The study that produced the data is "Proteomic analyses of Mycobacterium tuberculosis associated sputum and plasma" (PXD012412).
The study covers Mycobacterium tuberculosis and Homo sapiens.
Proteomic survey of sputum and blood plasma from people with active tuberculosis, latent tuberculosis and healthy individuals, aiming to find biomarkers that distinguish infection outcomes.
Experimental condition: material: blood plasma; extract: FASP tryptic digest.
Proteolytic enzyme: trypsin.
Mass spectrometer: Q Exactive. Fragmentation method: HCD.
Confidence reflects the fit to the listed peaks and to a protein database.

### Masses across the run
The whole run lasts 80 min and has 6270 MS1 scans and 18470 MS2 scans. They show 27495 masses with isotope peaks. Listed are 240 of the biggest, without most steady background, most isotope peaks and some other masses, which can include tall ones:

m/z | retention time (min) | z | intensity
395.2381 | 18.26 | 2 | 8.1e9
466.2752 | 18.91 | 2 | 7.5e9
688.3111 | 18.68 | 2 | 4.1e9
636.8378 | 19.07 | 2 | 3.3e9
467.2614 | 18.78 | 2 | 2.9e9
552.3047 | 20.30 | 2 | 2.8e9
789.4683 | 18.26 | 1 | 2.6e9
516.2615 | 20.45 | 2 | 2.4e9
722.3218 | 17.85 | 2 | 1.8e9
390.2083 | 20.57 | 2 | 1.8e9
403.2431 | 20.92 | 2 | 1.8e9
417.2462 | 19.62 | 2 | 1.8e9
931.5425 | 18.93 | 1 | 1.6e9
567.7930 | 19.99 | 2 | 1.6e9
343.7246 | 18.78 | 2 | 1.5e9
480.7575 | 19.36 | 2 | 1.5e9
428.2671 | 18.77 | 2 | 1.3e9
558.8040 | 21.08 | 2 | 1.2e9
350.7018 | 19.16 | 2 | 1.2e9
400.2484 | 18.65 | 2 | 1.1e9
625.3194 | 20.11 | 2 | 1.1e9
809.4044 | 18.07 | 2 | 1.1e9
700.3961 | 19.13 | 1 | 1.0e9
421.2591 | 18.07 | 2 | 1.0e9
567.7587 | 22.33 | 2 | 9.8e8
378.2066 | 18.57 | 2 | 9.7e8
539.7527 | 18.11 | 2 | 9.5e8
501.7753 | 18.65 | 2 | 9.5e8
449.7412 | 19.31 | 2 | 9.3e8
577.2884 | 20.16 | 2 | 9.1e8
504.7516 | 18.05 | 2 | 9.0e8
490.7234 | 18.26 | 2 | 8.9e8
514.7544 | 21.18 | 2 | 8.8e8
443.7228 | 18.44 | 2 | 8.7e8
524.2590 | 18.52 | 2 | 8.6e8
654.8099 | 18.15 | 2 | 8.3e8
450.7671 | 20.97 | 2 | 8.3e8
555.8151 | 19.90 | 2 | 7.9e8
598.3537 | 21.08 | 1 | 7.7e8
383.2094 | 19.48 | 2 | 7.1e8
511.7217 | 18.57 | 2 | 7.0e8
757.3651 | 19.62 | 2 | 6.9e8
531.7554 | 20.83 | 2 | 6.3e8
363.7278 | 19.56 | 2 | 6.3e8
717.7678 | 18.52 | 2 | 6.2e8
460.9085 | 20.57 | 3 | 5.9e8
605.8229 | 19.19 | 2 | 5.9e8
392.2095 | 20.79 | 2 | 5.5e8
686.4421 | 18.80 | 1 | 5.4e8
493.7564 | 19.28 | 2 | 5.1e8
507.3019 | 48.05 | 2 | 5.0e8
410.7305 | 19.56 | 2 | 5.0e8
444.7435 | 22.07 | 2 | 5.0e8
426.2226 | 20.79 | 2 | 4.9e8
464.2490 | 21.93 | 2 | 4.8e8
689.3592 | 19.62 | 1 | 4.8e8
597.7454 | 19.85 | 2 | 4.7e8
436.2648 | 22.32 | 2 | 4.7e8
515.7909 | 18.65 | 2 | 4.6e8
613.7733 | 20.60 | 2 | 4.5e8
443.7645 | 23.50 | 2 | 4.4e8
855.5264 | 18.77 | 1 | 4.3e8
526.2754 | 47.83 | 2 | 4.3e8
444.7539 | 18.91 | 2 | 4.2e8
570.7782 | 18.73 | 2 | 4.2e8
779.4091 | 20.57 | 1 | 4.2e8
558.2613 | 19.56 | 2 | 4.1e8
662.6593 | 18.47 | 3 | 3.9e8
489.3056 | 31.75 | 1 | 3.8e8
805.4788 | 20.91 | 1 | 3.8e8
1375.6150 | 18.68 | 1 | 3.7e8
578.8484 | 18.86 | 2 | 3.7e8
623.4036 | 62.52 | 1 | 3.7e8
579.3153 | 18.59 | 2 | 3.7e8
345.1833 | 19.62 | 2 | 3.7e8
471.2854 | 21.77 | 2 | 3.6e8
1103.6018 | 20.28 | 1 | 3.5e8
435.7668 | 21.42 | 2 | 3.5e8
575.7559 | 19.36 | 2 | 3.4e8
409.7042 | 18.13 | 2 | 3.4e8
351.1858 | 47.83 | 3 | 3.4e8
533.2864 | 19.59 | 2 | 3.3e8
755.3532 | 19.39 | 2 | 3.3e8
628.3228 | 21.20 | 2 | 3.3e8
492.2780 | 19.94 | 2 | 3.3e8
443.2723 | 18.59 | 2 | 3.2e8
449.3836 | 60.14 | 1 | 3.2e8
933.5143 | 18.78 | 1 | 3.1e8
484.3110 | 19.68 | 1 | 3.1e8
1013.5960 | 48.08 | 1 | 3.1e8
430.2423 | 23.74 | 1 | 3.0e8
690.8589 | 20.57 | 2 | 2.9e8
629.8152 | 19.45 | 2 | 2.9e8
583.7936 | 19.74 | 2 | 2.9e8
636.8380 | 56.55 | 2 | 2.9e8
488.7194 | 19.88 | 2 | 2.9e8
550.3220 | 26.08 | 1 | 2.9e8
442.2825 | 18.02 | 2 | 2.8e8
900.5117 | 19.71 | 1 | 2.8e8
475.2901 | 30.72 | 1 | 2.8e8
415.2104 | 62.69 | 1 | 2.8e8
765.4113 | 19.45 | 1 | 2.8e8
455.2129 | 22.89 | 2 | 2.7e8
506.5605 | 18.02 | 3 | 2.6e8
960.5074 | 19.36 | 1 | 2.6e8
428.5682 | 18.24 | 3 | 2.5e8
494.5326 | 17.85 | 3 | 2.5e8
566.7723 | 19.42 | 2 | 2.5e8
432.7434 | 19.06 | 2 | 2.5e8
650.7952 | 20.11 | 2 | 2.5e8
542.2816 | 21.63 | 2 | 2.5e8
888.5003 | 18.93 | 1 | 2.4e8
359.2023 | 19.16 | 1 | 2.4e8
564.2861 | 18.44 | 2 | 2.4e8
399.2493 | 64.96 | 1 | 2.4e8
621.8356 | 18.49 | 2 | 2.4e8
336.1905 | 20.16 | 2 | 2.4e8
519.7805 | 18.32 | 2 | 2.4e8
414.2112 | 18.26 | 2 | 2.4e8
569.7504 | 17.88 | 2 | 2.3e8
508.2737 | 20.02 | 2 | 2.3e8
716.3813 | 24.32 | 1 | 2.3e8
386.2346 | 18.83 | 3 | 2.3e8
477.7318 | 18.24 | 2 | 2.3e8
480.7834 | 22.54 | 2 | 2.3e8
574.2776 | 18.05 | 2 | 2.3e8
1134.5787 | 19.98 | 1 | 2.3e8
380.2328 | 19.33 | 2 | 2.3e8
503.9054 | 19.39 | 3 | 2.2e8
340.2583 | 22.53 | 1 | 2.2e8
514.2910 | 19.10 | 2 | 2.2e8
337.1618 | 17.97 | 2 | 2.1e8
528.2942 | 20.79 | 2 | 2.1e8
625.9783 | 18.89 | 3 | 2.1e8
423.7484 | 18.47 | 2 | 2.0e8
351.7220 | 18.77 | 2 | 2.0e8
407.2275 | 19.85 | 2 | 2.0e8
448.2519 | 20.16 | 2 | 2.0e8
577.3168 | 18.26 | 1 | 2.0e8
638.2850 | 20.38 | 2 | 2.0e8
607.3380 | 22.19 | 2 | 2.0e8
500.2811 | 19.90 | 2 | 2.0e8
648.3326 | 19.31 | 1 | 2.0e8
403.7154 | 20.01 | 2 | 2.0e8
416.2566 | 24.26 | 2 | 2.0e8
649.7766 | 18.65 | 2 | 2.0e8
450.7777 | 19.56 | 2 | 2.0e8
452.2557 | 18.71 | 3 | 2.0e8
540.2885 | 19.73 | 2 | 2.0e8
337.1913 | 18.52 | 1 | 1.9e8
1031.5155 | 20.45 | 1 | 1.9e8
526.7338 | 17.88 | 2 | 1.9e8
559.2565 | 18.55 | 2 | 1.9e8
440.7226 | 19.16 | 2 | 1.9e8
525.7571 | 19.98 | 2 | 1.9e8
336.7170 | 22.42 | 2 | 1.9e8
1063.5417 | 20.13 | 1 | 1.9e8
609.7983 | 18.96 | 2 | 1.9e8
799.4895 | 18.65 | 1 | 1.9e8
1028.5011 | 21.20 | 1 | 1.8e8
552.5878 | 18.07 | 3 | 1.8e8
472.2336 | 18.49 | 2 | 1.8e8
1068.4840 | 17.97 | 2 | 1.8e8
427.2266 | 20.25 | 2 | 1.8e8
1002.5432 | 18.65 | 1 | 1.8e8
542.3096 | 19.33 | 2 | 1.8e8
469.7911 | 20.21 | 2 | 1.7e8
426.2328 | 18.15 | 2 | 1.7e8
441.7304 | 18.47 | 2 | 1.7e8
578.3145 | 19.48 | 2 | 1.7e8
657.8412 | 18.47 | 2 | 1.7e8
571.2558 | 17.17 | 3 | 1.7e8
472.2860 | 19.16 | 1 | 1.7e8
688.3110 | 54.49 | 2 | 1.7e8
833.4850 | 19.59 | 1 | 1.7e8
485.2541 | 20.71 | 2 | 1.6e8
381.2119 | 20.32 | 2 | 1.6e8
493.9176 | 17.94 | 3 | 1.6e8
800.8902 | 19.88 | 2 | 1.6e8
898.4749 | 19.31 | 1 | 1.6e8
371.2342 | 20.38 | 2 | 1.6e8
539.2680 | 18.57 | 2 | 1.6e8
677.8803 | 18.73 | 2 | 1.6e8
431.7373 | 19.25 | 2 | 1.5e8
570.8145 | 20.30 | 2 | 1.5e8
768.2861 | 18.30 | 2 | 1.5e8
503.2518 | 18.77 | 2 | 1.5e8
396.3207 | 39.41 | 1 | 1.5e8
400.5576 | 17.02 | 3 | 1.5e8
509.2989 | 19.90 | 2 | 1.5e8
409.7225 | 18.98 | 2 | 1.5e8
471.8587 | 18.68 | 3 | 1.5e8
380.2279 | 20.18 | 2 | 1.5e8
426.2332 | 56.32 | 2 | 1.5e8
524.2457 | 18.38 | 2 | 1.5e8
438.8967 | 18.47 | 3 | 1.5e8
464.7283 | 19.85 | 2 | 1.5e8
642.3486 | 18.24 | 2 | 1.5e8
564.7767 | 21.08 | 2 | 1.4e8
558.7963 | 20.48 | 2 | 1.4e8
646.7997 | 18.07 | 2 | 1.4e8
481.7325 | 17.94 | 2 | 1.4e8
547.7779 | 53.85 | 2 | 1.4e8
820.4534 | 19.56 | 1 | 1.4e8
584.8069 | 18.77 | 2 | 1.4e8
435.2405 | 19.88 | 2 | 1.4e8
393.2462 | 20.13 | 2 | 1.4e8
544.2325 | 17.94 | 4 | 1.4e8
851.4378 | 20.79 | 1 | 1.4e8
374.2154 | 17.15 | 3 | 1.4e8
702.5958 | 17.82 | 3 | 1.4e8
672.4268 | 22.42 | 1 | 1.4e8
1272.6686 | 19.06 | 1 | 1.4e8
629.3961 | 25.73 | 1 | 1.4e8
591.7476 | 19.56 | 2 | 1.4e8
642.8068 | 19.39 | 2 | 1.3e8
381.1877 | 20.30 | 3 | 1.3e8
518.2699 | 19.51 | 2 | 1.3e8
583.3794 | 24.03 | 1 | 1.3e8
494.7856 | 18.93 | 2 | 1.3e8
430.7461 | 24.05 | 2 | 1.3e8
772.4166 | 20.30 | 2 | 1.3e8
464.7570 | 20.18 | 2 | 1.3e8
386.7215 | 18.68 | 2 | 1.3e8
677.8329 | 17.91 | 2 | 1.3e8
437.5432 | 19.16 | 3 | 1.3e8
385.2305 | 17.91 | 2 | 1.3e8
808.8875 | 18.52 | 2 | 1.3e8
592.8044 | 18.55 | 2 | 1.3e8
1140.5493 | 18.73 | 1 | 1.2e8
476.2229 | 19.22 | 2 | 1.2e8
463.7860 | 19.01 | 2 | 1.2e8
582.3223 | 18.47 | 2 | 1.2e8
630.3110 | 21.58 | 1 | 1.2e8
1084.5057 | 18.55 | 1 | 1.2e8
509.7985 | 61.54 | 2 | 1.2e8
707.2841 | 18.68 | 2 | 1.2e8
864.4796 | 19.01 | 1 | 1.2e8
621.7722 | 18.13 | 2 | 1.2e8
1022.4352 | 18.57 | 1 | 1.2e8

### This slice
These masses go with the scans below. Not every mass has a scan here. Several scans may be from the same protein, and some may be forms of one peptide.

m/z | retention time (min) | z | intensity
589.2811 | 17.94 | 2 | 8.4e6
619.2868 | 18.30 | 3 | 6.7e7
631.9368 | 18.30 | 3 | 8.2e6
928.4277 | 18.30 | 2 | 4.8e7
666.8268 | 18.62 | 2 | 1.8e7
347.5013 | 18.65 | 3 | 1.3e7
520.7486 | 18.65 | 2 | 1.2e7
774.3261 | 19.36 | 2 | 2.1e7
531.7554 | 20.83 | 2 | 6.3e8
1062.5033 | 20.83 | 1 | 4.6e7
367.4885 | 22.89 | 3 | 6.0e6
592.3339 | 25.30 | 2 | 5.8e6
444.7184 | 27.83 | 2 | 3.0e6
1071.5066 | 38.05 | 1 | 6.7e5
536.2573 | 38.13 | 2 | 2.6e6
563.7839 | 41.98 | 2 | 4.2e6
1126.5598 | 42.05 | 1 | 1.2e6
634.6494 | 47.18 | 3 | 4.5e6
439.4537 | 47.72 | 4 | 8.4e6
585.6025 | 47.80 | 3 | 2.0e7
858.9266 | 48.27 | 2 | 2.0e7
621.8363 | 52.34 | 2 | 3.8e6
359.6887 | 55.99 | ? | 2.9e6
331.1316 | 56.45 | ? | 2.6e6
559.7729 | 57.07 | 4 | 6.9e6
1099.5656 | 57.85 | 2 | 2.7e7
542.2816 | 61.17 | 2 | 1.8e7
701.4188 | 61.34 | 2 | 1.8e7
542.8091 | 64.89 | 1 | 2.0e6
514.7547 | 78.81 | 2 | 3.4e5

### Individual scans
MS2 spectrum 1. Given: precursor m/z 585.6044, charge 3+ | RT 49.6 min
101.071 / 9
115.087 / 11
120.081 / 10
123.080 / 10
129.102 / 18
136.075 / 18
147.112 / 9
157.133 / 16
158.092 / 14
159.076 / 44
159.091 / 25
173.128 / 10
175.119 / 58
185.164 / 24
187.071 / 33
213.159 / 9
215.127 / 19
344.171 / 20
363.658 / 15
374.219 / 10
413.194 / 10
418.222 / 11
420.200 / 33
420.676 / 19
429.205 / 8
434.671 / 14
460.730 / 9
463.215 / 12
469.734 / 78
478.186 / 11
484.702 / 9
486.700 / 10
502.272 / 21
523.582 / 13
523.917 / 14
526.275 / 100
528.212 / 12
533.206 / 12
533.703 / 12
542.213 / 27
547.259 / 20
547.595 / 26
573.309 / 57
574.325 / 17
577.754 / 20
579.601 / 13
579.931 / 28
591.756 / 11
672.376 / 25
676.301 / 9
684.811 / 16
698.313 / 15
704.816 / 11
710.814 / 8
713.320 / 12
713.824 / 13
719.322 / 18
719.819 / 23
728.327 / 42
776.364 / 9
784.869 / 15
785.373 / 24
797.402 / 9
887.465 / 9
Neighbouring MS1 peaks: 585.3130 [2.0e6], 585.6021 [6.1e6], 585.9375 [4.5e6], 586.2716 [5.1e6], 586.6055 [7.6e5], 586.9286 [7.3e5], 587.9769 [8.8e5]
Identified fragments:
- 175.12: y1
- 374.22: y3
- 502.27: y4
- 573.31: y5
- 672.38: y6
- 887.47: y8
- 591.76: y10^2+
- 684.81: y12^2+
- 728.33: y13^2+
- 784.87: y14^2+
- 523.58: y14^3+
- 547.26: y15^3+
- 187.07: b2
- 158.09: y1-NH3
- 676.30: y12-NH3^2+
- 719.32: y13-H2O^2+
- 719.82: y13-NH3^2+
- 776.36: y14-NH3^2+
- 159.08: a2
- 579.60: p-H2O^3+
- 579.93: p-NH3^3+
- 101.07: Q immonium
- 523.92: y14^3+ isotope
- 547.60: y15^3+ isotope
- 785.37: y14^2+ isotope
Possible peptides:
1. DALSSVQESQVAQQAR + a potassium ion in place of a proton (+37.956 Da) (site open) (high, 90%)

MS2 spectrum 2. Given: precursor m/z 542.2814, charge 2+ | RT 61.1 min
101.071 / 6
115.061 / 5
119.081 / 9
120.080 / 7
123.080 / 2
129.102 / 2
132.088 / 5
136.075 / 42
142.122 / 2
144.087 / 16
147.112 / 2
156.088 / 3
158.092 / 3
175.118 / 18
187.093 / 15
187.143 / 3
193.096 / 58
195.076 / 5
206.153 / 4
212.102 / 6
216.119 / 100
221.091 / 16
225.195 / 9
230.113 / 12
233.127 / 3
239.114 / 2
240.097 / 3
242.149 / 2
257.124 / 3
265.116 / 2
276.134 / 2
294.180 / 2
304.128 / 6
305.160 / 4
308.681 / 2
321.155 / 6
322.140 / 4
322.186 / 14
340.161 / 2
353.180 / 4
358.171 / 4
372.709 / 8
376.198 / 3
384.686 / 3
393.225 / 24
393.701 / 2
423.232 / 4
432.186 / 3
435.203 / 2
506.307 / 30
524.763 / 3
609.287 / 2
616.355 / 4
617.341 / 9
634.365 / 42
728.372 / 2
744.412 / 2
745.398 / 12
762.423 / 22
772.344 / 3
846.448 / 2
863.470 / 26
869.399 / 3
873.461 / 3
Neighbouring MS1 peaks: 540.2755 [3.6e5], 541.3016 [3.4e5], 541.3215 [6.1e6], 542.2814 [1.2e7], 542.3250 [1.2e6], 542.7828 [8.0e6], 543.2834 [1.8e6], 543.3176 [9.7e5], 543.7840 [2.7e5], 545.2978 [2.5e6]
Identified fragments:
- 175.12: y1
- 322.19: y2
- 393.23: y3
- 506.31: y4
- 634.37: y5
- 762.42: y6
- 863.47: y7
- 221.09: b2
- 322.14: b3
- 158.09: y1-NH3
- 305.16: y2-NH3
- 376.20: y3-NH3
- 617.34: y5-NH3
- 745.40: y6-NH3
- 846.45: y7-NH3
- 423.23: y7-H2O^2+
- 304.13: b3-H2O
- 432.19: b4-H2O
- 193.10: a2
- 212.10: int(TQ-H2O)
- 230.11: int(TQ)
- 242.15: int(QL)
- 257.12: int(QQ)
- 265.12: int(YT)
- 340.16: int(TQQ-H2O)
- 358.17: int(TQQ)
- 101.07: Q immonium
- 120.08: F immonium
- 136.08: Y immonium
Possible peptides:
1. GYTQQLAFR (very high, 99%)

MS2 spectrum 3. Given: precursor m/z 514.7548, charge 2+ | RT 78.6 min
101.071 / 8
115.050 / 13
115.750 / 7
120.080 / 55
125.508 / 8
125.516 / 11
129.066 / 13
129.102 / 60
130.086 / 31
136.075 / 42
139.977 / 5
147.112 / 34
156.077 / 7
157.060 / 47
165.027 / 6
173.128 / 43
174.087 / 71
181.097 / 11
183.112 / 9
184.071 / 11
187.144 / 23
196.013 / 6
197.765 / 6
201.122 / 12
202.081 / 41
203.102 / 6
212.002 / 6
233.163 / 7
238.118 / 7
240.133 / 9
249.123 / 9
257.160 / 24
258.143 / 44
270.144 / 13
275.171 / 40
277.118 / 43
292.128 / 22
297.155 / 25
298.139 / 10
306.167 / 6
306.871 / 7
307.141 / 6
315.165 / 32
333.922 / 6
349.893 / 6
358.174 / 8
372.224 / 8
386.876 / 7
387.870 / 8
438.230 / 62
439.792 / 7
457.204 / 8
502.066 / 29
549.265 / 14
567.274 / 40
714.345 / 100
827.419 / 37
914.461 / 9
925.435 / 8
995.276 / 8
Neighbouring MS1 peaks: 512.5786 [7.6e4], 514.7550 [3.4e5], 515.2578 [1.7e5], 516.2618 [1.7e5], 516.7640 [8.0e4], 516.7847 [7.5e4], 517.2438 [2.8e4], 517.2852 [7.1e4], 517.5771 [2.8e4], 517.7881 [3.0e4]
Identified fragments:
- 147.11: y1
- 275.17: y2
- 438.23: y3
- 567.27: y4
- 714.35: y5
- 827.42: y6
- 914.46: y7
- 202.08: b2
- 315.17: b3
- 129.10: y1-H2O
- 130.09: y1-NH3
- 257.16: y2-H2O
- 258.14: y2-NH3
- 549.27: y4-H2O
- 184.07: b2-H2O
- 297.16: b3-H2O
- 298.14: b3-NH3
- 174.09: a2
- 173.13: int(SL-CO)
- 183.11: int(SL-H2O)
- 201.12: int(SL)
- 249.12: int(FE-CO)
- 277.12: int(FE)
- 292.13: int(YQ)
- 101.07: Q immonium
- 120.08: F immonium
- 136.08: Y immonium
Possible peptides:
1. NSLFEYQK (very high, 99%)

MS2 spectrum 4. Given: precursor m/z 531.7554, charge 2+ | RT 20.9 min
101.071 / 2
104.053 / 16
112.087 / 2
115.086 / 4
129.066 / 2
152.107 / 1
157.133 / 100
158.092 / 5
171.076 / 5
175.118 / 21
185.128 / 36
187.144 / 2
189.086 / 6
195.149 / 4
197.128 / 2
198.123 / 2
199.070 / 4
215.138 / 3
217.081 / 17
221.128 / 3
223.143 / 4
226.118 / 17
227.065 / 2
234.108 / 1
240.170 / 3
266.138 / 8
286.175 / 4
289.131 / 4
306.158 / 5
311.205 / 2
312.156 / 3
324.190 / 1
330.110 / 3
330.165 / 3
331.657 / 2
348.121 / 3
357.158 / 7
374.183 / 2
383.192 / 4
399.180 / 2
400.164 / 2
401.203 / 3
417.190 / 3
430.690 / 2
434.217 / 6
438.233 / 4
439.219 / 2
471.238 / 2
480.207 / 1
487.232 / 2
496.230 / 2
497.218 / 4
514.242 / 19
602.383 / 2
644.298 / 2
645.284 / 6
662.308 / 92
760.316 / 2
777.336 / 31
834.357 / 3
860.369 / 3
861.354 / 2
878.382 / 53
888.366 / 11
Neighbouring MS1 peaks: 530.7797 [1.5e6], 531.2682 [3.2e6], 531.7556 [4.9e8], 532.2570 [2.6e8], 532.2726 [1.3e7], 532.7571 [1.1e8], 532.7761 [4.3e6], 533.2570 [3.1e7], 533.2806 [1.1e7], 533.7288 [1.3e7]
Identified fragments:
- 175.12: y1
- 306.16: y2
- 434.22: y3
- 266.14: y4^2+
- 662.31: y5
- 331.66: y5^2+
- 777.34: y6
- 878.38: y7
- 185.13: b2
- 286.18: b3
- 401.20: b4
- 158.09: y1-NH3
- 289.13: y2-NH3
- 417.19: y3-NH3
- 645.28: y5-NH3
- 760.32: y6-NH3
- 860.37: y7-H2O
- 861.35: y7-NH3
- 430.69: y7-H2O^2+
- 487.23: y8-H2O^2+
- 383.19: b4-H2O
- 157.13: a2
- 187.14: int(LT-CO)
- 189.09: int(TD-CO)
- 197.13: int(LT-H2O)
- 198.12: int(PQ-CO)
- 199.07: int(TD-H2O)
- 215.14: int(LT)
- 217.08: int(TD)
- 226.12: int(PQ)
- 312.16: int(LTD-H2O)
- 330.11: int(TDM-H2O)
- 330.17: int(LTD)
- 348.12: int(TDM)
- 357.16: int(MPQ)
- 101.07: Q immonium
- 104.05: M immonium
- 112.09: R-NH3 immonium
Possible peptides:
1. ALTDMPQMR (very high, 99%)

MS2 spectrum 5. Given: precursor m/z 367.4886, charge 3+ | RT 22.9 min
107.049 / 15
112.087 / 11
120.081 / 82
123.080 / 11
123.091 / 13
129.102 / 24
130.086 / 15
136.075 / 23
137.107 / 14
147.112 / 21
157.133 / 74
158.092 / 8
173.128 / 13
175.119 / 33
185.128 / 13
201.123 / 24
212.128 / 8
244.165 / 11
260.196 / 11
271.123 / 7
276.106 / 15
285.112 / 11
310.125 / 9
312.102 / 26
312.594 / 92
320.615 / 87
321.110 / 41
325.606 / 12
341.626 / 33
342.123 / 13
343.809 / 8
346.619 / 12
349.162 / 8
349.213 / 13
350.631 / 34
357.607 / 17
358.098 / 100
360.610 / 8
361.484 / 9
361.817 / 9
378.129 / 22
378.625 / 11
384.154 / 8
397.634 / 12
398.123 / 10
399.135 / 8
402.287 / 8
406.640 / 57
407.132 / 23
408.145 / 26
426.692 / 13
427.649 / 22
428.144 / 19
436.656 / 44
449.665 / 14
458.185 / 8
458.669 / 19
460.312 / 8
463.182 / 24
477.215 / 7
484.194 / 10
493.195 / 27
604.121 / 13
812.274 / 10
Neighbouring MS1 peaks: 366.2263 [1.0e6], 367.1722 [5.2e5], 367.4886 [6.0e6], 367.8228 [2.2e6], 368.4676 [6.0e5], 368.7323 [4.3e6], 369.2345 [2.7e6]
Identified fragments: -
Possible peptides: no reliable match

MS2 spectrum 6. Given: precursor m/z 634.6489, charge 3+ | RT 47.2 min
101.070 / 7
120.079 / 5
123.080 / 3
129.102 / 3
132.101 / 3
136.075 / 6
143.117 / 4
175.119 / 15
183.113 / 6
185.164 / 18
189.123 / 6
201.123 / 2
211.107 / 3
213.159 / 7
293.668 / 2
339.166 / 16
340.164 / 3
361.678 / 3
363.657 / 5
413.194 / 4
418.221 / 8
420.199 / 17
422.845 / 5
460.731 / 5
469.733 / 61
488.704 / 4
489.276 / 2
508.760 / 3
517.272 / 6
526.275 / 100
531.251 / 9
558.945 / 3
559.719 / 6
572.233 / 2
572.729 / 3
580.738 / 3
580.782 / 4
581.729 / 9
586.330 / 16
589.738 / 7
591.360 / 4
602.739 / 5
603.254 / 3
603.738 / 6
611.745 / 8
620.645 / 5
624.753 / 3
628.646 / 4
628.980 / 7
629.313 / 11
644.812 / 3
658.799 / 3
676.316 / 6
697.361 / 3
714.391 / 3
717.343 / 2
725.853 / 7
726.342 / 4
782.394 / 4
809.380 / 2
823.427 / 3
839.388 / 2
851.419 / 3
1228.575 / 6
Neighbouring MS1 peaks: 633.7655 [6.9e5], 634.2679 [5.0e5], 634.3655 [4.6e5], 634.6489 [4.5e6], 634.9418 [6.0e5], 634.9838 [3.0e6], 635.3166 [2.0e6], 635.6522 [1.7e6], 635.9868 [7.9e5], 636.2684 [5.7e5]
Identified fragments:
- 175.12: y1
- 143.12: a2
- 101.07: Q immonium
- 120.08: F immonium
- 136.08: Y immonium
Possible peptides:
1. LGYNANTSVLSFQAVC[Carbamidomethyl]R picked at isotope +2 (low, 45%)
2. something unlisted (low, 55%)

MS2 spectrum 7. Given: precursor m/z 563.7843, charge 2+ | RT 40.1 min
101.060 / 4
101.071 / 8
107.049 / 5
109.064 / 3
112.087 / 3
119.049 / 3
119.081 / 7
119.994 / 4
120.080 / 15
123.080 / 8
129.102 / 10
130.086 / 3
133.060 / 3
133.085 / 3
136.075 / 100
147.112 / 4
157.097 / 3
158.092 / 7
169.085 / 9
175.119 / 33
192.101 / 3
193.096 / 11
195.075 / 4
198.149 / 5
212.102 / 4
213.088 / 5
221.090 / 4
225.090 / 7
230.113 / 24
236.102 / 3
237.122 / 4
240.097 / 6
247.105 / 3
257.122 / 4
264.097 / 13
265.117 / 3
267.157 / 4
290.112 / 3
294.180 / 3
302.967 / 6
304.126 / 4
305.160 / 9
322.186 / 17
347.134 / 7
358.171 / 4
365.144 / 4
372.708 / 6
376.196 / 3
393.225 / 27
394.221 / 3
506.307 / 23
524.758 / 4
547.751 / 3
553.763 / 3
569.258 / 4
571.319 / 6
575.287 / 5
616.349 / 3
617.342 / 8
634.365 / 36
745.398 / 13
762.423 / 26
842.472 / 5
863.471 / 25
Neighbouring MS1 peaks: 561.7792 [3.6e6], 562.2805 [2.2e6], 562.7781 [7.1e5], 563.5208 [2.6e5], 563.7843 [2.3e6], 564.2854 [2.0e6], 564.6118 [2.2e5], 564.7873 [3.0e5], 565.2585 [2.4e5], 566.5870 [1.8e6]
Compared with scan 2, this peptide measures about 43.01 Da heavier. The peaks in common include that scan's y1, y2, y3, y4, y5, y6 and y7. Moved by the same mass: that scan's b2 to 264.10, b3 to 365.14.
Identified fragments:
- 175.12: y1
- 322.19: y2
- 393.23: y3
- 506.31: y4
- 634.37: y5
- 762.42: y6
- 863.47: y7
- 264.10: b2
- 365.14: b3
- 158.09: y1-NH3
- 305.16: y2-NH3
- 376.20: y3-NH3
- 617.34: y5-NH3
- 745.40: y6-NH3
- 347.13: b3-H2O
- 236.10: a2
- 212.10: int(TQ-H2O)
- 230.11: int(TQ)
- 237.12: int(YT-CO)
- 247.11: int(YT-H2O)
- 257.12: int(QQ)
- 265.12: int(YT)
- 358.17: int(TQQ)
- 101.07: Q immonium
- 112.09: R-NH3 immonium
- 120.08: F immonium
- 136.08: Y immonium
Possible peptides:
1. [Carbamyl]-GYTQQLAFR (high, 85%)
2. something unlisted (very low, 15%)

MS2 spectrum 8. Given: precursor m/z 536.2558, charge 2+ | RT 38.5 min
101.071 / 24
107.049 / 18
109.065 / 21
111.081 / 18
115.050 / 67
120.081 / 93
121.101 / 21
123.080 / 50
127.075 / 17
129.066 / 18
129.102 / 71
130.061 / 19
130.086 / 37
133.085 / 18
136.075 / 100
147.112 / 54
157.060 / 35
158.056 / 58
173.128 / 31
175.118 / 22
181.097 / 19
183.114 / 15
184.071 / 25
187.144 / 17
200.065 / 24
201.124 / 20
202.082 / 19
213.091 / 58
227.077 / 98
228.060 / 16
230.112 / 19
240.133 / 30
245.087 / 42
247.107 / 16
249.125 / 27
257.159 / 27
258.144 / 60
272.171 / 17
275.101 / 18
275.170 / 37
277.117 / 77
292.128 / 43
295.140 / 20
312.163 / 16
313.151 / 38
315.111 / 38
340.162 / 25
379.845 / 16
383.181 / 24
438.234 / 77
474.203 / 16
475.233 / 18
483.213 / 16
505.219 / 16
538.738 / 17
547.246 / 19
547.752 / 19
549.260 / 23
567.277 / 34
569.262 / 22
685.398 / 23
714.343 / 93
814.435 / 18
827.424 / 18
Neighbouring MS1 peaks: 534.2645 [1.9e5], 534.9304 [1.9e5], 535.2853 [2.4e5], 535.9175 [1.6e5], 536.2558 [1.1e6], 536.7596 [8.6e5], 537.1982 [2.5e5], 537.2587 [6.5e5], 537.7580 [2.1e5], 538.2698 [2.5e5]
Relative to scan 3, the neutral mass is about 43.00 Da heavier. Shared peaks include scan 3's y1, y2, y3, y4, y5 and y6. Shifted by that mass: that scan's b2 to 245.09.
Identified fragments:
- 147.11: y1
- 275.17: y2
- 438.23: y3
- 567.28: y4
- 714.34: y5
- 827.42: y6
- 158.06: b1
- 245.09: b2
- 129.10: y1-H2O
- 130.09: y1-NH3
- 257.16: y2-H2O
- 258.14: y2-NH3
- 549.26: y4-H2O
- 227.08: b2-H2O
- 228.06: b2-NH3
- 340.16: b3-H2O
- 130.06: a1
- 173.13: int(SL-CO)
- 183.11: int(SL-H2O)
- 201.12: int(SL)
- 249.13: int(FE-CO)
- 277.12: int(FE)
- 292.13: int(YQ)
- 101.07: Q immonium
- 120.08: F immonium
- 136.08: Y immonium
Possible peptides:
1. [Carbamyl]-NSLFEYQK (high, 90%)

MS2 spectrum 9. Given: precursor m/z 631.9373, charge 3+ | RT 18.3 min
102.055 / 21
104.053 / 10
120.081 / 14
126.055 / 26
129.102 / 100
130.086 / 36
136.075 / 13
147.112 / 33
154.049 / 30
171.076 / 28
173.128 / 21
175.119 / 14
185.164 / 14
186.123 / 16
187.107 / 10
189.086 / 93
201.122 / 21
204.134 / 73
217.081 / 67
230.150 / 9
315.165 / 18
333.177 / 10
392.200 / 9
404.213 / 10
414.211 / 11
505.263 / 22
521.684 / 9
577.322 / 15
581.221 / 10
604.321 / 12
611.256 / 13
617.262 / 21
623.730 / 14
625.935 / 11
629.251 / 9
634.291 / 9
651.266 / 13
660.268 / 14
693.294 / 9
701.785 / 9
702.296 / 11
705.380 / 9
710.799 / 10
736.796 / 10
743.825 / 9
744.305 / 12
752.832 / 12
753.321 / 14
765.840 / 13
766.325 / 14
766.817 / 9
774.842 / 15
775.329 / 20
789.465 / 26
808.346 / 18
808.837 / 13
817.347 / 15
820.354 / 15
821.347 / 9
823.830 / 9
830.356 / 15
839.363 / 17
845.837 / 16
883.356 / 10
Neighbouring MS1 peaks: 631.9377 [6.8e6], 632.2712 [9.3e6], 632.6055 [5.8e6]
Identified fragments:
- 147.11: y1
- 204.13: y2
- 333.18: y3
- 404.21: y4
- 505.26: y5
- 604.32: y6
- 705.38: y7
- 660.27: y12^2+
- 774.84: y14^2+
- 839.36: y15^2+
- 217.08: b2
- 521.68: b9^2+
- 845.84: b15^2+
- 129.10: y1-H2O
- 130.09: y1-NH3
- 186.12: y2-H2O
- 187.11: y2-NH3
- 315.17: y3-H2O
- 651.27: y12-H2O^2+
- 765.84: y14-H2O^2+
- 766.33: y14-NH3^2+
- 830.36: y15-H2O^2+
- 736.80: b13-H2O^2+
- 189.09: a2
- 625.94: p-H2O^3+
- 173.13: int(TV-CO)
- 201.12: int(TV)
- 230.15: int(TK)
- 102.06: E immonium
- 120.08: F immonium
Possible peptides:
1. SEETKENEGFTVTAEGK plus a calcium ion in place of two protons (+37.947 Da), site not determined (high, 90%)

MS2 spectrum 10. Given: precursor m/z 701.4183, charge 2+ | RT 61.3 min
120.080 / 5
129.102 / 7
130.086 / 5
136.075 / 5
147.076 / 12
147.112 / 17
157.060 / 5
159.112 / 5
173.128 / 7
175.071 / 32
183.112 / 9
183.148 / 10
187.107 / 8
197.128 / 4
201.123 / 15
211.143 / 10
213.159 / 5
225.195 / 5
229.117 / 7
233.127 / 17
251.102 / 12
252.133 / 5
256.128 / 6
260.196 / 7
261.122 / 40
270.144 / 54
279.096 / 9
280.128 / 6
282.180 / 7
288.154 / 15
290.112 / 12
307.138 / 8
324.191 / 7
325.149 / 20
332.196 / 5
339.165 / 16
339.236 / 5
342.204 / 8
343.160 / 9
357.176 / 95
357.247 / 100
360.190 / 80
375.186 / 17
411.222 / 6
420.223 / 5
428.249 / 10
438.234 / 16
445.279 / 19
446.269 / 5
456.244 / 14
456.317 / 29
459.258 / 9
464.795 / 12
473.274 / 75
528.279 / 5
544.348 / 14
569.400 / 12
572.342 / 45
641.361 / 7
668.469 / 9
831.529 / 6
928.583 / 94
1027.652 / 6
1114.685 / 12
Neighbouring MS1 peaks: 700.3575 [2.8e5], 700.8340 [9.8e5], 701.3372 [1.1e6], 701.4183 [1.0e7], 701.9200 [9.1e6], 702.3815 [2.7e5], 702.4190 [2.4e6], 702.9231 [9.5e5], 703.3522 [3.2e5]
Identified fragments:
- 147.11: y1
- 260.20: y2
- 357.25: y3
- 456.32: y4
- 569.40: y5
- 668.47: y6
- 831.53: y7
- 928.58: y8
- 464.80: y8^2+
- 1027.65: y9
- 1114.69: y10
- 175.07: b2
- 288.15: b3
- 375.19: b4
- 129.10: y1-H2O
- 130.09: y1-NH3
- 339.24: y3-H2O
- 157.06: b2-H2O
- 270.14: b3-H2O
- 357.18: b4-H2O
- 456.24: b5-H2O
- 147.08: a2
- 159.11: int(SV-CO)
- 173.13: int(SL-CO)
- 183.11: int(SL-H2O)
- 183.15: int(PL-CO)
- 187.11: int(SV)
- 197.13: int(VP)
- 201.12: int(SL)
- 211.14: int(PL)
- 213.16: int(VI)
- 233.13: int(PY-CO)
- 261.12: int(PY)
- 360.19: int(VPY)
- 459.26: int(VPYV)
- 473.27: int(PYVI)
- 572.34: int(PYVIV)
- 136.08: Y immonium
Possible peptides:
1. SSLSVPYVIVPLK (very high, 99%)

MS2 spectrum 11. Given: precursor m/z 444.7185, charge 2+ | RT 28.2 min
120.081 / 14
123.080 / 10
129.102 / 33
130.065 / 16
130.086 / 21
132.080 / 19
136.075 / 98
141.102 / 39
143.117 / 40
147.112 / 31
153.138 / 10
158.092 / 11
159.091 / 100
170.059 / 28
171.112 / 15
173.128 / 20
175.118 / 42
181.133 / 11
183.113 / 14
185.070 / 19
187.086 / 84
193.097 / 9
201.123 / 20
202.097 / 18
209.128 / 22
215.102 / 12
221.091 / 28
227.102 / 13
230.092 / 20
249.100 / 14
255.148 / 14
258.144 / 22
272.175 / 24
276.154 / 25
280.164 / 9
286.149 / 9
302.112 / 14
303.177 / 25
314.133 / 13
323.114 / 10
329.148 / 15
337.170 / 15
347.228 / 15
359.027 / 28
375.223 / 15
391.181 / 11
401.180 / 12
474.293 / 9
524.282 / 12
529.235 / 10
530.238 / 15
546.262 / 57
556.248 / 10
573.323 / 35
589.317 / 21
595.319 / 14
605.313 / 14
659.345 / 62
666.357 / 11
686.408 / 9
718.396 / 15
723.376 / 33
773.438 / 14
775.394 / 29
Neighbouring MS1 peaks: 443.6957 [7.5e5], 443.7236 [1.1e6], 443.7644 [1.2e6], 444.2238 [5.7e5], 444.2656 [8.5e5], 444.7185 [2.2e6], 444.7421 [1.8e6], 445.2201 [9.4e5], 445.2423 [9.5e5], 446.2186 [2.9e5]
Identified fragments:
- 175.12: y1
- 303.18: y2
- 546.26: y5
- 659.35: y6
- 230.09: b1
- 529.24: b4
- 158.09: y1-NH3
- 286.15: y2-NH3
- 202.10: a1
- 159.09: W immonium
Possible peptides:
1. [Carbamyl]-WIADGQR (high, 90%)

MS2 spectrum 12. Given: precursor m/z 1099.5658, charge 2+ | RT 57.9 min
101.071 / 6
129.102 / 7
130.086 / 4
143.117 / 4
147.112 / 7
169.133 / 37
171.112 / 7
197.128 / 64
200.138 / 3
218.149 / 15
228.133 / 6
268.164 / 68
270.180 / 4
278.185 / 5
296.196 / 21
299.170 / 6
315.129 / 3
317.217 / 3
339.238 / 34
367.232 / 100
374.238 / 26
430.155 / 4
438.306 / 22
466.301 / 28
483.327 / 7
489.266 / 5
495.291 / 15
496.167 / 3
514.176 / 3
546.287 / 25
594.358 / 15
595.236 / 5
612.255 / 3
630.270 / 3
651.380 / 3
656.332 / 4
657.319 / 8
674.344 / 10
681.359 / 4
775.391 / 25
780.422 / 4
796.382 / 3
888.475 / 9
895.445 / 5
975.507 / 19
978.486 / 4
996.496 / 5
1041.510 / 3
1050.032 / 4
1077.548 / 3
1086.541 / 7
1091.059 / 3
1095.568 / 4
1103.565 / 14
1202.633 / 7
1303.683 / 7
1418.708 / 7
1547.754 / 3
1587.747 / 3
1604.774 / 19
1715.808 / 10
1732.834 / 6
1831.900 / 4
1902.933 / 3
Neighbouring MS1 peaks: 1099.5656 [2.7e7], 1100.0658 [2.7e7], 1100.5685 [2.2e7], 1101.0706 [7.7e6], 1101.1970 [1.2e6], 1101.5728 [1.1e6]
Identified fragments:
- 147.11: y1
- 218.15: y2
- 317.22: y3
- 374.24: y4
- 489.27: y5
- 546.29: y6
- 674.34: y7
- 775.39: y8
- 888.48: y9
- 975.51: y10
- 1103.57: y11
- 1202.63: y12
- 1303.68: y13
- 1418.71: y14
- 1547.75: y15
- 1604.77: y16
- 1732.83: y17
- 1831.90: y18
- 1902.93: y19
- 1050.03: y21^2+
- 197.13: b2
- 296.20: b3
- 367.23: b4
- 466.30: b5
- 594.36: b6
- 651.38: b7
- 780.42: b8
- 895.45: b9
- 996.50: b10
- 1095.57: b11
- 129.10: y1-H2O
- 130.09: y1-NH3
- 200.14: y2-H2O
- 656.33: y7-H2O
- 657.32: y7-NH3
- 1086.54: y11-NH3
- 1587.75: y16-NH3
- 1715.81: y17-NH3
- 1041.51: y21-NH3^2+
- 278.19: b3-H2O
- 978.49: b10-H2O
- 1077.55: b11-H2O
- 169.13: a2
- 339.24: a4
- 438.31: a5
- 1091.06: p-NH3^2+
- 143.12: int(VA-CO)
- 171.11: int(VA)
- 228.13: int(VQ)
- 268.16: int(PVA)
- 270.18: int(VAV)
- 299.17: int(AVQ)
- 315.13: int(QGE)
- 430.16: int(QGED)
- 495.29: int(PVAVQ)
- 101.07: Q immonium
Possible peptides:
1. VPVAVQGEDTVQSLTQGDGVAK (very high, 99%)

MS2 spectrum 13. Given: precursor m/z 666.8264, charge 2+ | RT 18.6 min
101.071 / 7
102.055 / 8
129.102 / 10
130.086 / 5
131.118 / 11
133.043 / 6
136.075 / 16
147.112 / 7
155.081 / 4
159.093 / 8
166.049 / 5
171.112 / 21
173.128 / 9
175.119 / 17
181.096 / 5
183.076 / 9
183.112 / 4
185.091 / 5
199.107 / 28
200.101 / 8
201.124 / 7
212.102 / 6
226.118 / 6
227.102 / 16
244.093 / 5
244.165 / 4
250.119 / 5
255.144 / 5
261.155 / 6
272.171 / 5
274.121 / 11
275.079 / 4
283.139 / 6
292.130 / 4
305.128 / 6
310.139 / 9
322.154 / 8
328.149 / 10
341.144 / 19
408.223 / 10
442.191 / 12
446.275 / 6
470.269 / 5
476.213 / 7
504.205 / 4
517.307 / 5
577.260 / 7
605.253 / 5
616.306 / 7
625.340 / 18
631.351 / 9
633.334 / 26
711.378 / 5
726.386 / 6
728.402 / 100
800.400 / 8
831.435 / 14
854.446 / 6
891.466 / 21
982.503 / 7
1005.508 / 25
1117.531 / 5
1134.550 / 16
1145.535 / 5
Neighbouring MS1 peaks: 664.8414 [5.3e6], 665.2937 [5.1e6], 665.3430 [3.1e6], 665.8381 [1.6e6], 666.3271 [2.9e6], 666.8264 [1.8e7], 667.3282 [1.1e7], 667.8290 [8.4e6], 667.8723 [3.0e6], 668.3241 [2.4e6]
Identified fragments:
- 175.12: y1
- 446.28: y4
- 517.31: y5
- 631.35: y6
- 728.40: y7
- 891.47: y8
- 1005.51: y9
- 1134.55: y10
- 616.31: y11^2+
- 199.11: b2
- 328.15: b3
- 442.19: b4
- 605.25: b5
- 711.38: y7-NH3
- 1117.53: y10-NH3
- 181.10: b2-H2O
- 310.14: b3-H2O
- 171.11: a2
- 577.26: a5
- 212.10: int(PN)
- 227.10: int(PE)
- 244.09: int(EN)
- 283.14: int(PNA)
- 341.14: int(PEN)
- 504.21: int(PENY)
- 102.06: E immonium
- 136.08: Y immonium
Possible peptides:
1. TPENYPNAGLTR (very high, 99%)

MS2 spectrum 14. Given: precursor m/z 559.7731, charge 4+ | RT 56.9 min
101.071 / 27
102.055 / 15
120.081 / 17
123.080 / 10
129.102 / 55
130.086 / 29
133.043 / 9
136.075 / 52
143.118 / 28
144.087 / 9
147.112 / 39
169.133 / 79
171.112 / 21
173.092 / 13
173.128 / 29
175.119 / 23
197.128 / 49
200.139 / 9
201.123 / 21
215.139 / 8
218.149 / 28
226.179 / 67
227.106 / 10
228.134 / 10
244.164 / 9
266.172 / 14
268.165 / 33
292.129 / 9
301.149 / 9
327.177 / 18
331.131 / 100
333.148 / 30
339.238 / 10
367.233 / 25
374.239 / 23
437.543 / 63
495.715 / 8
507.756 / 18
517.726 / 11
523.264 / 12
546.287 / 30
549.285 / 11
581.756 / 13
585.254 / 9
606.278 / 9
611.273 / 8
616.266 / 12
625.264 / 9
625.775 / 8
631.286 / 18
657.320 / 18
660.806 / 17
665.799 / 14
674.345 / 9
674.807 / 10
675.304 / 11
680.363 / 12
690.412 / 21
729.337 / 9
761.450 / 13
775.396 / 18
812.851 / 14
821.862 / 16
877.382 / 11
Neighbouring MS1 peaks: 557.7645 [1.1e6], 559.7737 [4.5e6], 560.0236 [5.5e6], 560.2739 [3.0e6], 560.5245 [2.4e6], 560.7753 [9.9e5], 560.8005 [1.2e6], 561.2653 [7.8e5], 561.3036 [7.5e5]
Identified fragments:
- 147.11: y1
- 218.15: y2
- 374.24: y4
- 546.29: y6
- 674.35: y7
- 775.40: y8
- 821.86: y16^2+
- 197.13: b2
- 367.23: b4
- 129.10: y1-H2O
- 130.09: y1-NH3
- 200.14: y2-H2O
- 201.12: y2-NH3
- 657.32: y7-NH3
- 812.85: y16-H2O^2+
- 877.38: y17-NH3^2+
- 169.13: a2
- 339.24: a4
- 228.13: int(GVA)
- 268.17: int(PVA)
- 101.07: Q immonium
- 102.06: E immonium
Possible peptides:
1. VPVAVQGEDTVQSLTQGDGVAK with a calcium ion in place of two protons (+37.947 Da); the site is not settled (low, 40%)
2. something unlisted (low, 60%)

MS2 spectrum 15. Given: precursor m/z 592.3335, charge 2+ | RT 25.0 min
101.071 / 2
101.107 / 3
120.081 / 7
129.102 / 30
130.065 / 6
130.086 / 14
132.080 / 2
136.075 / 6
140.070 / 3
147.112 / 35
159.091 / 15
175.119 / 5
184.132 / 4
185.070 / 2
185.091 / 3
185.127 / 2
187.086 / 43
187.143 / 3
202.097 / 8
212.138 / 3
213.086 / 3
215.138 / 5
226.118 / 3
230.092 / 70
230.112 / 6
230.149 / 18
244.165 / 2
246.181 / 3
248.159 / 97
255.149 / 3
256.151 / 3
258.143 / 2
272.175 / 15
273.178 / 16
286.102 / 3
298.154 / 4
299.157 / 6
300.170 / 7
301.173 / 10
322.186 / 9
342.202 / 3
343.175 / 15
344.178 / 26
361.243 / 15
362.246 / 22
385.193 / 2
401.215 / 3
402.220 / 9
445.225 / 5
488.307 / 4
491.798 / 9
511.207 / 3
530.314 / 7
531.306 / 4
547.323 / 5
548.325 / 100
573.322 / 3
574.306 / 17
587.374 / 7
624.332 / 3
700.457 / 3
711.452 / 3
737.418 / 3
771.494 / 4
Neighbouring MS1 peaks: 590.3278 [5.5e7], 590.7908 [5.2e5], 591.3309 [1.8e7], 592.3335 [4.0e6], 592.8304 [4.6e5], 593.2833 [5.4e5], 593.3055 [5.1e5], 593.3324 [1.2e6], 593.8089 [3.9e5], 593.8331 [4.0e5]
Identified fragments: -
Possible peptides: unidentified

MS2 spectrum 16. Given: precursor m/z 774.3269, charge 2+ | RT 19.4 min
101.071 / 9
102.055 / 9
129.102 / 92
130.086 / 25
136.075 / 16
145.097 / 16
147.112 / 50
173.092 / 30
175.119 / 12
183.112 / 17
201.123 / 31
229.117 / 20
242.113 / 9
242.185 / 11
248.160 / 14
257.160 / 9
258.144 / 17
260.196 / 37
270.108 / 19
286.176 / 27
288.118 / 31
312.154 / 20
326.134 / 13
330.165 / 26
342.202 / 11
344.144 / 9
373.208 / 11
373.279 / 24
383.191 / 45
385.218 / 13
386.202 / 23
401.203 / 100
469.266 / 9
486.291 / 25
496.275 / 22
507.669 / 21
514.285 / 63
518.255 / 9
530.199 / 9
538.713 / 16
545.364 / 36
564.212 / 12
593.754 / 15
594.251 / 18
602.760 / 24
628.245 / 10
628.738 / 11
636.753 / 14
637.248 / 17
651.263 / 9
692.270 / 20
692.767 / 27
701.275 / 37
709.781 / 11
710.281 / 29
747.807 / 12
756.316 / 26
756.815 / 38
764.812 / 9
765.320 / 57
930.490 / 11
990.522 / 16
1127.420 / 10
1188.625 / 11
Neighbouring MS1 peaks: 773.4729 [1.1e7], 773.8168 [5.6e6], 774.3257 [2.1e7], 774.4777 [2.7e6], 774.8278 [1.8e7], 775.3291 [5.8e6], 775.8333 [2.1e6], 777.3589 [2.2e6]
Identified fragments:
- 147.11: y1
- 518.26: y4
- 602.76: y9^2+
- 229.12: b2
- 344.14: b3
- 637.25: b10^2+
- 701.28: b11^2+
- 129.10: y1-H2O
- 130.09: y1-NH3
- 257.16: y2-H2O
- 258.14: y2-NH3
- 385.22: y3-H2O
- 386.20: y3-NH3
- 593.75: y9-H2O^2+
- 594.25: y9-NH3^2+
- 651.26: y10-H2O^2+
- 326.13: b3-H2O
- 1127.42: b9-H2O
- 564.21: b9-H2O^2+
- 628.25: b10-H2O^2+
- 628.74: b10-NH3^2+
- 692.27: b11-H2O^2+
- 692.77: b11-NH3^2+
- 102.06: a1
- 201.12: a2
- 765.32: p-H2O^2+
- 101.07: Q immonium
- 136.08: Y immonium
Possible peptides:
1. EVDLKDYEDQQK with a calcium ion in place of two protons (+37.947 Da) (unlocalised) (low, 40%)
2. something unlisted (low, 60%)

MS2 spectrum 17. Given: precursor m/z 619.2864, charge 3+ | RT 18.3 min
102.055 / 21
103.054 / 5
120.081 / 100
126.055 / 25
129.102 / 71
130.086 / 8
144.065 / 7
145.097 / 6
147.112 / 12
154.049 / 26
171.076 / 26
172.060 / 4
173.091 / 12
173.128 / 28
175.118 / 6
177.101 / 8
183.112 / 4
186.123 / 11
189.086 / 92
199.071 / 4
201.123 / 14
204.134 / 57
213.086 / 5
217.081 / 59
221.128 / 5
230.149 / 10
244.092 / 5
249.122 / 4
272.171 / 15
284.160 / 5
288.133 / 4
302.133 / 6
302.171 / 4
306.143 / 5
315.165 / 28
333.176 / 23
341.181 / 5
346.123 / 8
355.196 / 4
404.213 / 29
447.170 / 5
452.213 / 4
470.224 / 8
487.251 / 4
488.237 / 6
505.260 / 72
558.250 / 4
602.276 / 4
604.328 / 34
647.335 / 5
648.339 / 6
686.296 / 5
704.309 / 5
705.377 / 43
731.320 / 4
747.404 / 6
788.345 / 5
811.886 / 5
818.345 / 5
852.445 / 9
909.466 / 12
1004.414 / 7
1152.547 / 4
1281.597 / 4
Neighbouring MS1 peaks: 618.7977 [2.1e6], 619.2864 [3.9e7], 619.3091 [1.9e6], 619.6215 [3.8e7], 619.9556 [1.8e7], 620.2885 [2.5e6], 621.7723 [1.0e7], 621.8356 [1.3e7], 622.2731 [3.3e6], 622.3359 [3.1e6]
Against scan 9, this peptide measures about 37.95 Da lighter. Recurring here: scan 9's b2, y1, y2, y3, y4, y5, y6 and y7.
Identified fragments:
- 147.11: y1
- 204.13: y2
- 333.18: y3
- 404.21: y4
- 505.26: y5
- 604.33: y6
- 705.38: y7
- 852.45: y8
- 909.47: y9
- 1152.55: y11
- 1281.60: y12
- 217.08: b2
- 346.12: b3
- 447.17: b4
- 288.13: b5^2+
- 704.31: b6
- 818.35: b7
- 1004.41: b9
- 129.10: y1-H2O
- 130.09: y1-NH3
- 186.12: y2-H2O
- 315.17: y3-H2O
- 487.25: y5-H2O
- 488.24: y5-NH3
- 811.89: y15-NH3^2+
- 199.07: b2-H2O
- 686.30: b6-H2O
- 189.09: a2
- 145.10: int(TA-CO)
- 173.09: int(TA)
- 173.13: int(TV-CO)
- 183.11: int(TV-H2O)
- 201.12: int(TV)
- 221.13: int(FT-CO)
- 230.15: int(TK)
- 244.09: int(EN)
- 249.12: int(FT)
- 284.16: int(TVT-H2O)
- 302.13: int(TAE)
- 302.17: int(TVT)
- 306.14: int(GFT)
- 102.06: E immonium
- 120.08: F immonium
Possible peptides:
1. SEETKENEGFTVTAEGK (very high, 99%)

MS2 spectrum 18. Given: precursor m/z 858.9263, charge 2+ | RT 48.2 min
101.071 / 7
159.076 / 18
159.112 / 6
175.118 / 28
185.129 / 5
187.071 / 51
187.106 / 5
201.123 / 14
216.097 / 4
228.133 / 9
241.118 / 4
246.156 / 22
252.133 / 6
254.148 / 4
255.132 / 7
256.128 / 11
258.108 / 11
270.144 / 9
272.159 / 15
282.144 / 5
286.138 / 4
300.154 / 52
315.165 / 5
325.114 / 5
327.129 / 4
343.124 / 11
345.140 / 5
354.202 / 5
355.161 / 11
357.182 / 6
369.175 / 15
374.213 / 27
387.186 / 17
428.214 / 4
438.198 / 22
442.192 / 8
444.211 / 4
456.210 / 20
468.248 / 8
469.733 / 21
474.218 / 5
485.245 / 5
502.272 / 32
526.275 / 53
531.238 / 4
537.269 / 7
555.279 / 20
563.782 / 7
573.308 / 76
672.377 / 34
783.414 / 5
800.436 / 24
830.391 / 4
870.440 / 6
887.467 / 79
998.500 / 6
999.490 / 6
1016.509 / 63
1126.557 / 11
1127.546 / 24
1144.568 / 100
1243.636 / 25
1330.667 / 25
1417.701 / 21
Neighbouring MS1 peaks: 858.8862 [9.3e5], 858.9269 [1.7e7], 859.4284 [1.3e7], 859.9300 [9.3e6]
Against scan 1, this peptide measures about 37.95 Da lighter. Recurring here: that scan's b2, y1, y3, y4, y5, y6 and y8.
Identified fragments:
- 175.12: y1
- 246.16: y2
- 374.21: y3
- 502.27: y4
- 573.31: y5
- 672.38: y6
- 800.44: y7
- 887.47: y8
- 1016.51: y9
- 1243.64: y11
- 1330.67: y12
- 1417.70: y13
- 187.07: b2
- 300.15: b3
- 387.19: b4
- 474.22: b5
- 830.39: b8
- 485.25: y4-NH3
- 783.41: y7-NH3
- 870.44: y8-NH3
- 998.50: y9-H2O
- 999.49: y9-NH3
- 1127.55: y10-NH3
- 563.78: y10-H2O^2+
- 282.14: b3-H2O
- 369.18: b4-H2O
- 456.21: b5-H2O
- 555.28: b6-H2O
- 159.08: a2
- 272.16: a3
- 159.11: int(SV-CO)
- 185.13: int(AL)
- 187.11: int(SV)
- 201.12: int(LS)
- 216.10: int(SQ)
- 228.13: int(VQ)
- 258.11: int(QE)
- 315.17: int(SVQ)
- 327.13: int(QES-H2O)
- 345.14: int(QES)
- 444.21: int(SVQE)
- 101.07: Q immonium
Possible peptides:
1. DALSSVQESQVAQQAR (very high, 99%)

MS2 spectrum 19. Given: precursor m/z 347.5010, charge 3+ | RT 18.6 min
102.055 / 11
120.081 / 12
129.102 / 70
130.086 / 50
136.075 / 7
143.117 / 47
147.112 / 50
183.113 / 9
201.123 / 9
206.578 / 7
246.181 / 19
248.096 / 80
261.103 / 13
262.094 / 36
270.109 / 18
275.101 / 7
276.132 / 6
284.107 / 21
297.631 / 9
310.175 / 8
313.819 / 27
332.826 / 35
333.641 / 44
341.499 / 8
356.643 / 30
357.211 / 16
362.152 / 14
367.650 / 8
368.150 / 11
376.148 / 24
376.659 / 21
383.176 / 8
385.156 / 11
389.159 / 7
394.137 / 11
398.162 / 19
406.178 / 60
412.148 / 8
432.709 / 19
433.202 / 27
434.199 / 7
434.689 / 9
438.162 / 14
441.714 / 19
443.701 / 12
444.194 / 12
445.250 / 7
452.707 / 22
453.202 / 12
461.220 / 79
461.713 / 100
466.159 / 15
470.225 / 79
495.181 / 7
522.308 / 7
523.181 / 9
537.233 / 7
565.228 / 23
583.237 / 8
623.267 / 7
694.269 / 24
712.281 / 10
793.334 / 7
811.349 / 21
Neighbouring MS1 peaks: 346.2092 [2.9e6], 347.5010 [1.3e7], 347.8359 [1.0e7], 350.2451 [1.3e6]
Identified fragments:
- 147.11: y1
- 246.18: y2
- 441.71: y7^2+
- 470.23: y8^2+
- 313.82: y8^3+
- 129.10: y1-H2O
- 130.09: y1-NH3
- 357.21: y3-H2O
- 623.27: y5-H2O
- 376.66: y6-NH3^2+
- 432.71: y7-H2O^2+
- 433.20: y7-NH3^2+
- 461.22: y8-H2O^2+
- 461.71: y8-NH3^2+
- 341.50: p-H2O^3+
- 466.16: int(GLQE[Cation:Ca])
- 102.06: E immonium
Possible peptides:
1. TGLQEVEVK plus a calcium ion in place of two protons (+37.947 Da), site not determined (high, 90%)

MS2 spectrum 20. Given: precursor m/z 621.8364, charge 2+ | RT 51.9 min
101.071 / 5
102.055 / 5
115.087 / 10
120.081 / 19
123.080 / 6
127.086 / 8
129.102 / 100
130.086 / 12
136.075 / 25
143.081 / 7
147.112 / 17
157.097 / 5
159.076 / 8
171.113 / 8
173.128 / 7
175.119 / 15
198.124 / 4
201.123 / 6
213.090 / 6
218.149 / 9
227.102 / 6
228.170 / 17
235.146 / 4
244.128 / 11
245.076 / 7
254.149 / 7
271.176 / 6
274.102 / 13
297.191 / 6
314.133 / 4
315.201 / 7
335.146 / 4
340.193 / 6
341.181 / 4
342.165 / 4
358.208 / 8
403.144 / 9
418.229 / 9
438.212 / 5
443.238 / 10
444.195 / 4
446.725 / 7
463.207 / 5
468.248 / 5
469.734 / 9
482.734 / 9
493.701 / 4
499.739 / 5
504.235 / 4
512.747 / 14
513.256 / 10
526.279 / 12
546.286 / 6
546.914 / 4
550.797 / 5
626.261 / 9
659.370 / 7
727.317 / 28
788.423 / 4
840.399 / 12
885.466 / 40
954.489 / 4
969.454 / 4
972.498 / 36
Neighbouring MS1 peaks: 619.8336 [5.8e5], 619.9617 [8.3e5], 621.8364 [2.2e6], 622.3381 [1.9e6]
Identified fragments:
- 147.11: y1
- 218.15: y2
- 418.23: y4
- 546.29: y5
- 659.37: y6
- 885.47: y8
- 443.24: y8^2+
- 972.50: y9
- 550.80: y10^2+
- 143.08: b1
- 271.18: b2
- 358.21: b3
- 129.10: y1-H2O
- 130.09: y1-NH3
- 201.12: y2-NH3
- 954.49: y9-H2O
- 254.15: b2-NH3
- 341.18: b3-NH3
- 115.09: a1
- 314.13: int(SPE)
- 101.07: Q immonium
- 102.06: E immonium
Possible peptides:
1. [Carbamyl]-VKSPELQAEAK (high, 90%)

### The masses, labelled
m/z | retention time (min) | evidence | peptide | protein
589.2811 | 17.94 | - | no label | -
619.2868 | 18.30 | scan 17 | SEETKENEGFTVTAEGK | C3
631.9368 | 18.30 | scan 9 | SEETKENEGFTVTAEGK, carrying a calcium ion in place of two protons (+37.947 Da) at an undetermined site | C3
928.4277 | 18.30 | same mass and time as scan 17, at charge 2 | SEETKENEGFTVTAEGK | C3
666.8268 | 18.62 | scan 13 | TPENYPNAGLTR | LPA
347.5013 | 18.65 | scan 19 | TGLQEVEVK and a calcium ion in place of two protons (+37.947 Da), position not fixed by the fragments | C3
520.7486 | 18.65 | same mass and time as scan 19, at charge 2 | TGLQEVEVK, carrying a calcium ion in place of two protons (+37.947 Da) at an undetermined site | C3
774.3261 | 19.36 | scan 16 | EVDLKDYEDQQK with a calcium ion in place of two protons (+37.947 Da) (unlocalised) (only a guess) | FGA, if the peptide is right
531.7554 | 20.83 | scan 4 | ALTDMPQMR | FGA
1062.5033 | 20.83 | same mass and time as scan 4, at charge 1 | ALTDMPQMR | FGA
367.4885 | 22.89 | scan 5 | no label | -
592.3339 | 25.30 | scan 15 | no label | -
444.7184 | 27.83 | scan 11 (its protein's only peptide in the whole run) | [Carbamyl]-WIADGQR | TRMT11 (rests on one peptide)
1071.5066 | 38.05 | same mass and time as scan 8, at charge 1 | [Carbamyl]-NSLFEYQK | FGA
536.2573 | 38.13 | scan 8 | [Carbamyl]-NSLFEYQK | FGA
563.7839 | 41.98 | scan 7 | [Carbamyl]-GYTQQLAFR | C3
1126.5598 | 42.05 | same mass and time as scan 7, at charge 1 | [Carbamyl]-GYTQQLAFR | C3
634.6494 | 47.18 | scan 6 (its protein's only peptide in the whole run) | LGYNANTSVLSFQAVC[Carbamidomethyl]R picked at isotope +2 (only a guess) | CFHR4, if the peptide is right (rests on one peptide)
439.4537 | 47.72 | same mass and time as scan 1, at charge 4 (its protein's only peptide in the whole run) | DALSSVQESQVAQQAR with a potassium ion in place of a proton (+37.956 Da); the site is not settled | APOC3 (rests on one peptide)
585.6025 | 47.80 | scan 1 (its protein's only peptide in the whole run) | DALSSVQESQVAQQAR plus a potassium ion in place of a proton (+37.956 Da), site not determined | APOC3 (rests on one peptide)
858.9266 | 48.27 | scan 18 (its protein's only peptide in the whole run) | DALSSVQESQVAQQAR | APOC3 (rests on one peptide)
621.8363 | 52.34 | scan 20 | [Carbamyl]-VKSPELQAEAK | APOA2
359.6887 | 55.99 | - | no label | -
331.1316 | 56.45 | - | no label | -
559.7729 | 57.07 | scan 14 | VPVAVQGEDTVQSLTQGDGVAK and a calcium ion in place of two protons (+37.947 Da), position not fixed by the fragments (only a guess) | C3, if the peptide is right
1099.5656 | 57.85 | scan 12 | VPVAVQGEDTVQSLTQGDGVAK | C3
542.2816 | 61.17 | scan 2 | GYTQQLAFR | C3
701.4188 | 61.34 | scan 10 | SSLSVPYVIVPLK | C3
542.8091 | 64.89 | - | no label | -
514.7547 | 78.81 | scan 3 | NSLFEYQK | FGA

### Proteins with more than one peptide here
- Scans 2, 7, 9, 10, 12, 17 and 19: 5 peptides of Complement C3 (C3, P01024). These scans cover residues 387-408, 892-913, 1052-1060 and 1321-1337 of its 1663 residues. Scan 14 may belong here too.
- Scans 3, 4 and 8: 2 peptides of Fibrinogen alpha chain (FGA, P02671). These scans cover residues 90-97 and 250-258 of its 866 residues. Scan 16 may belong here too.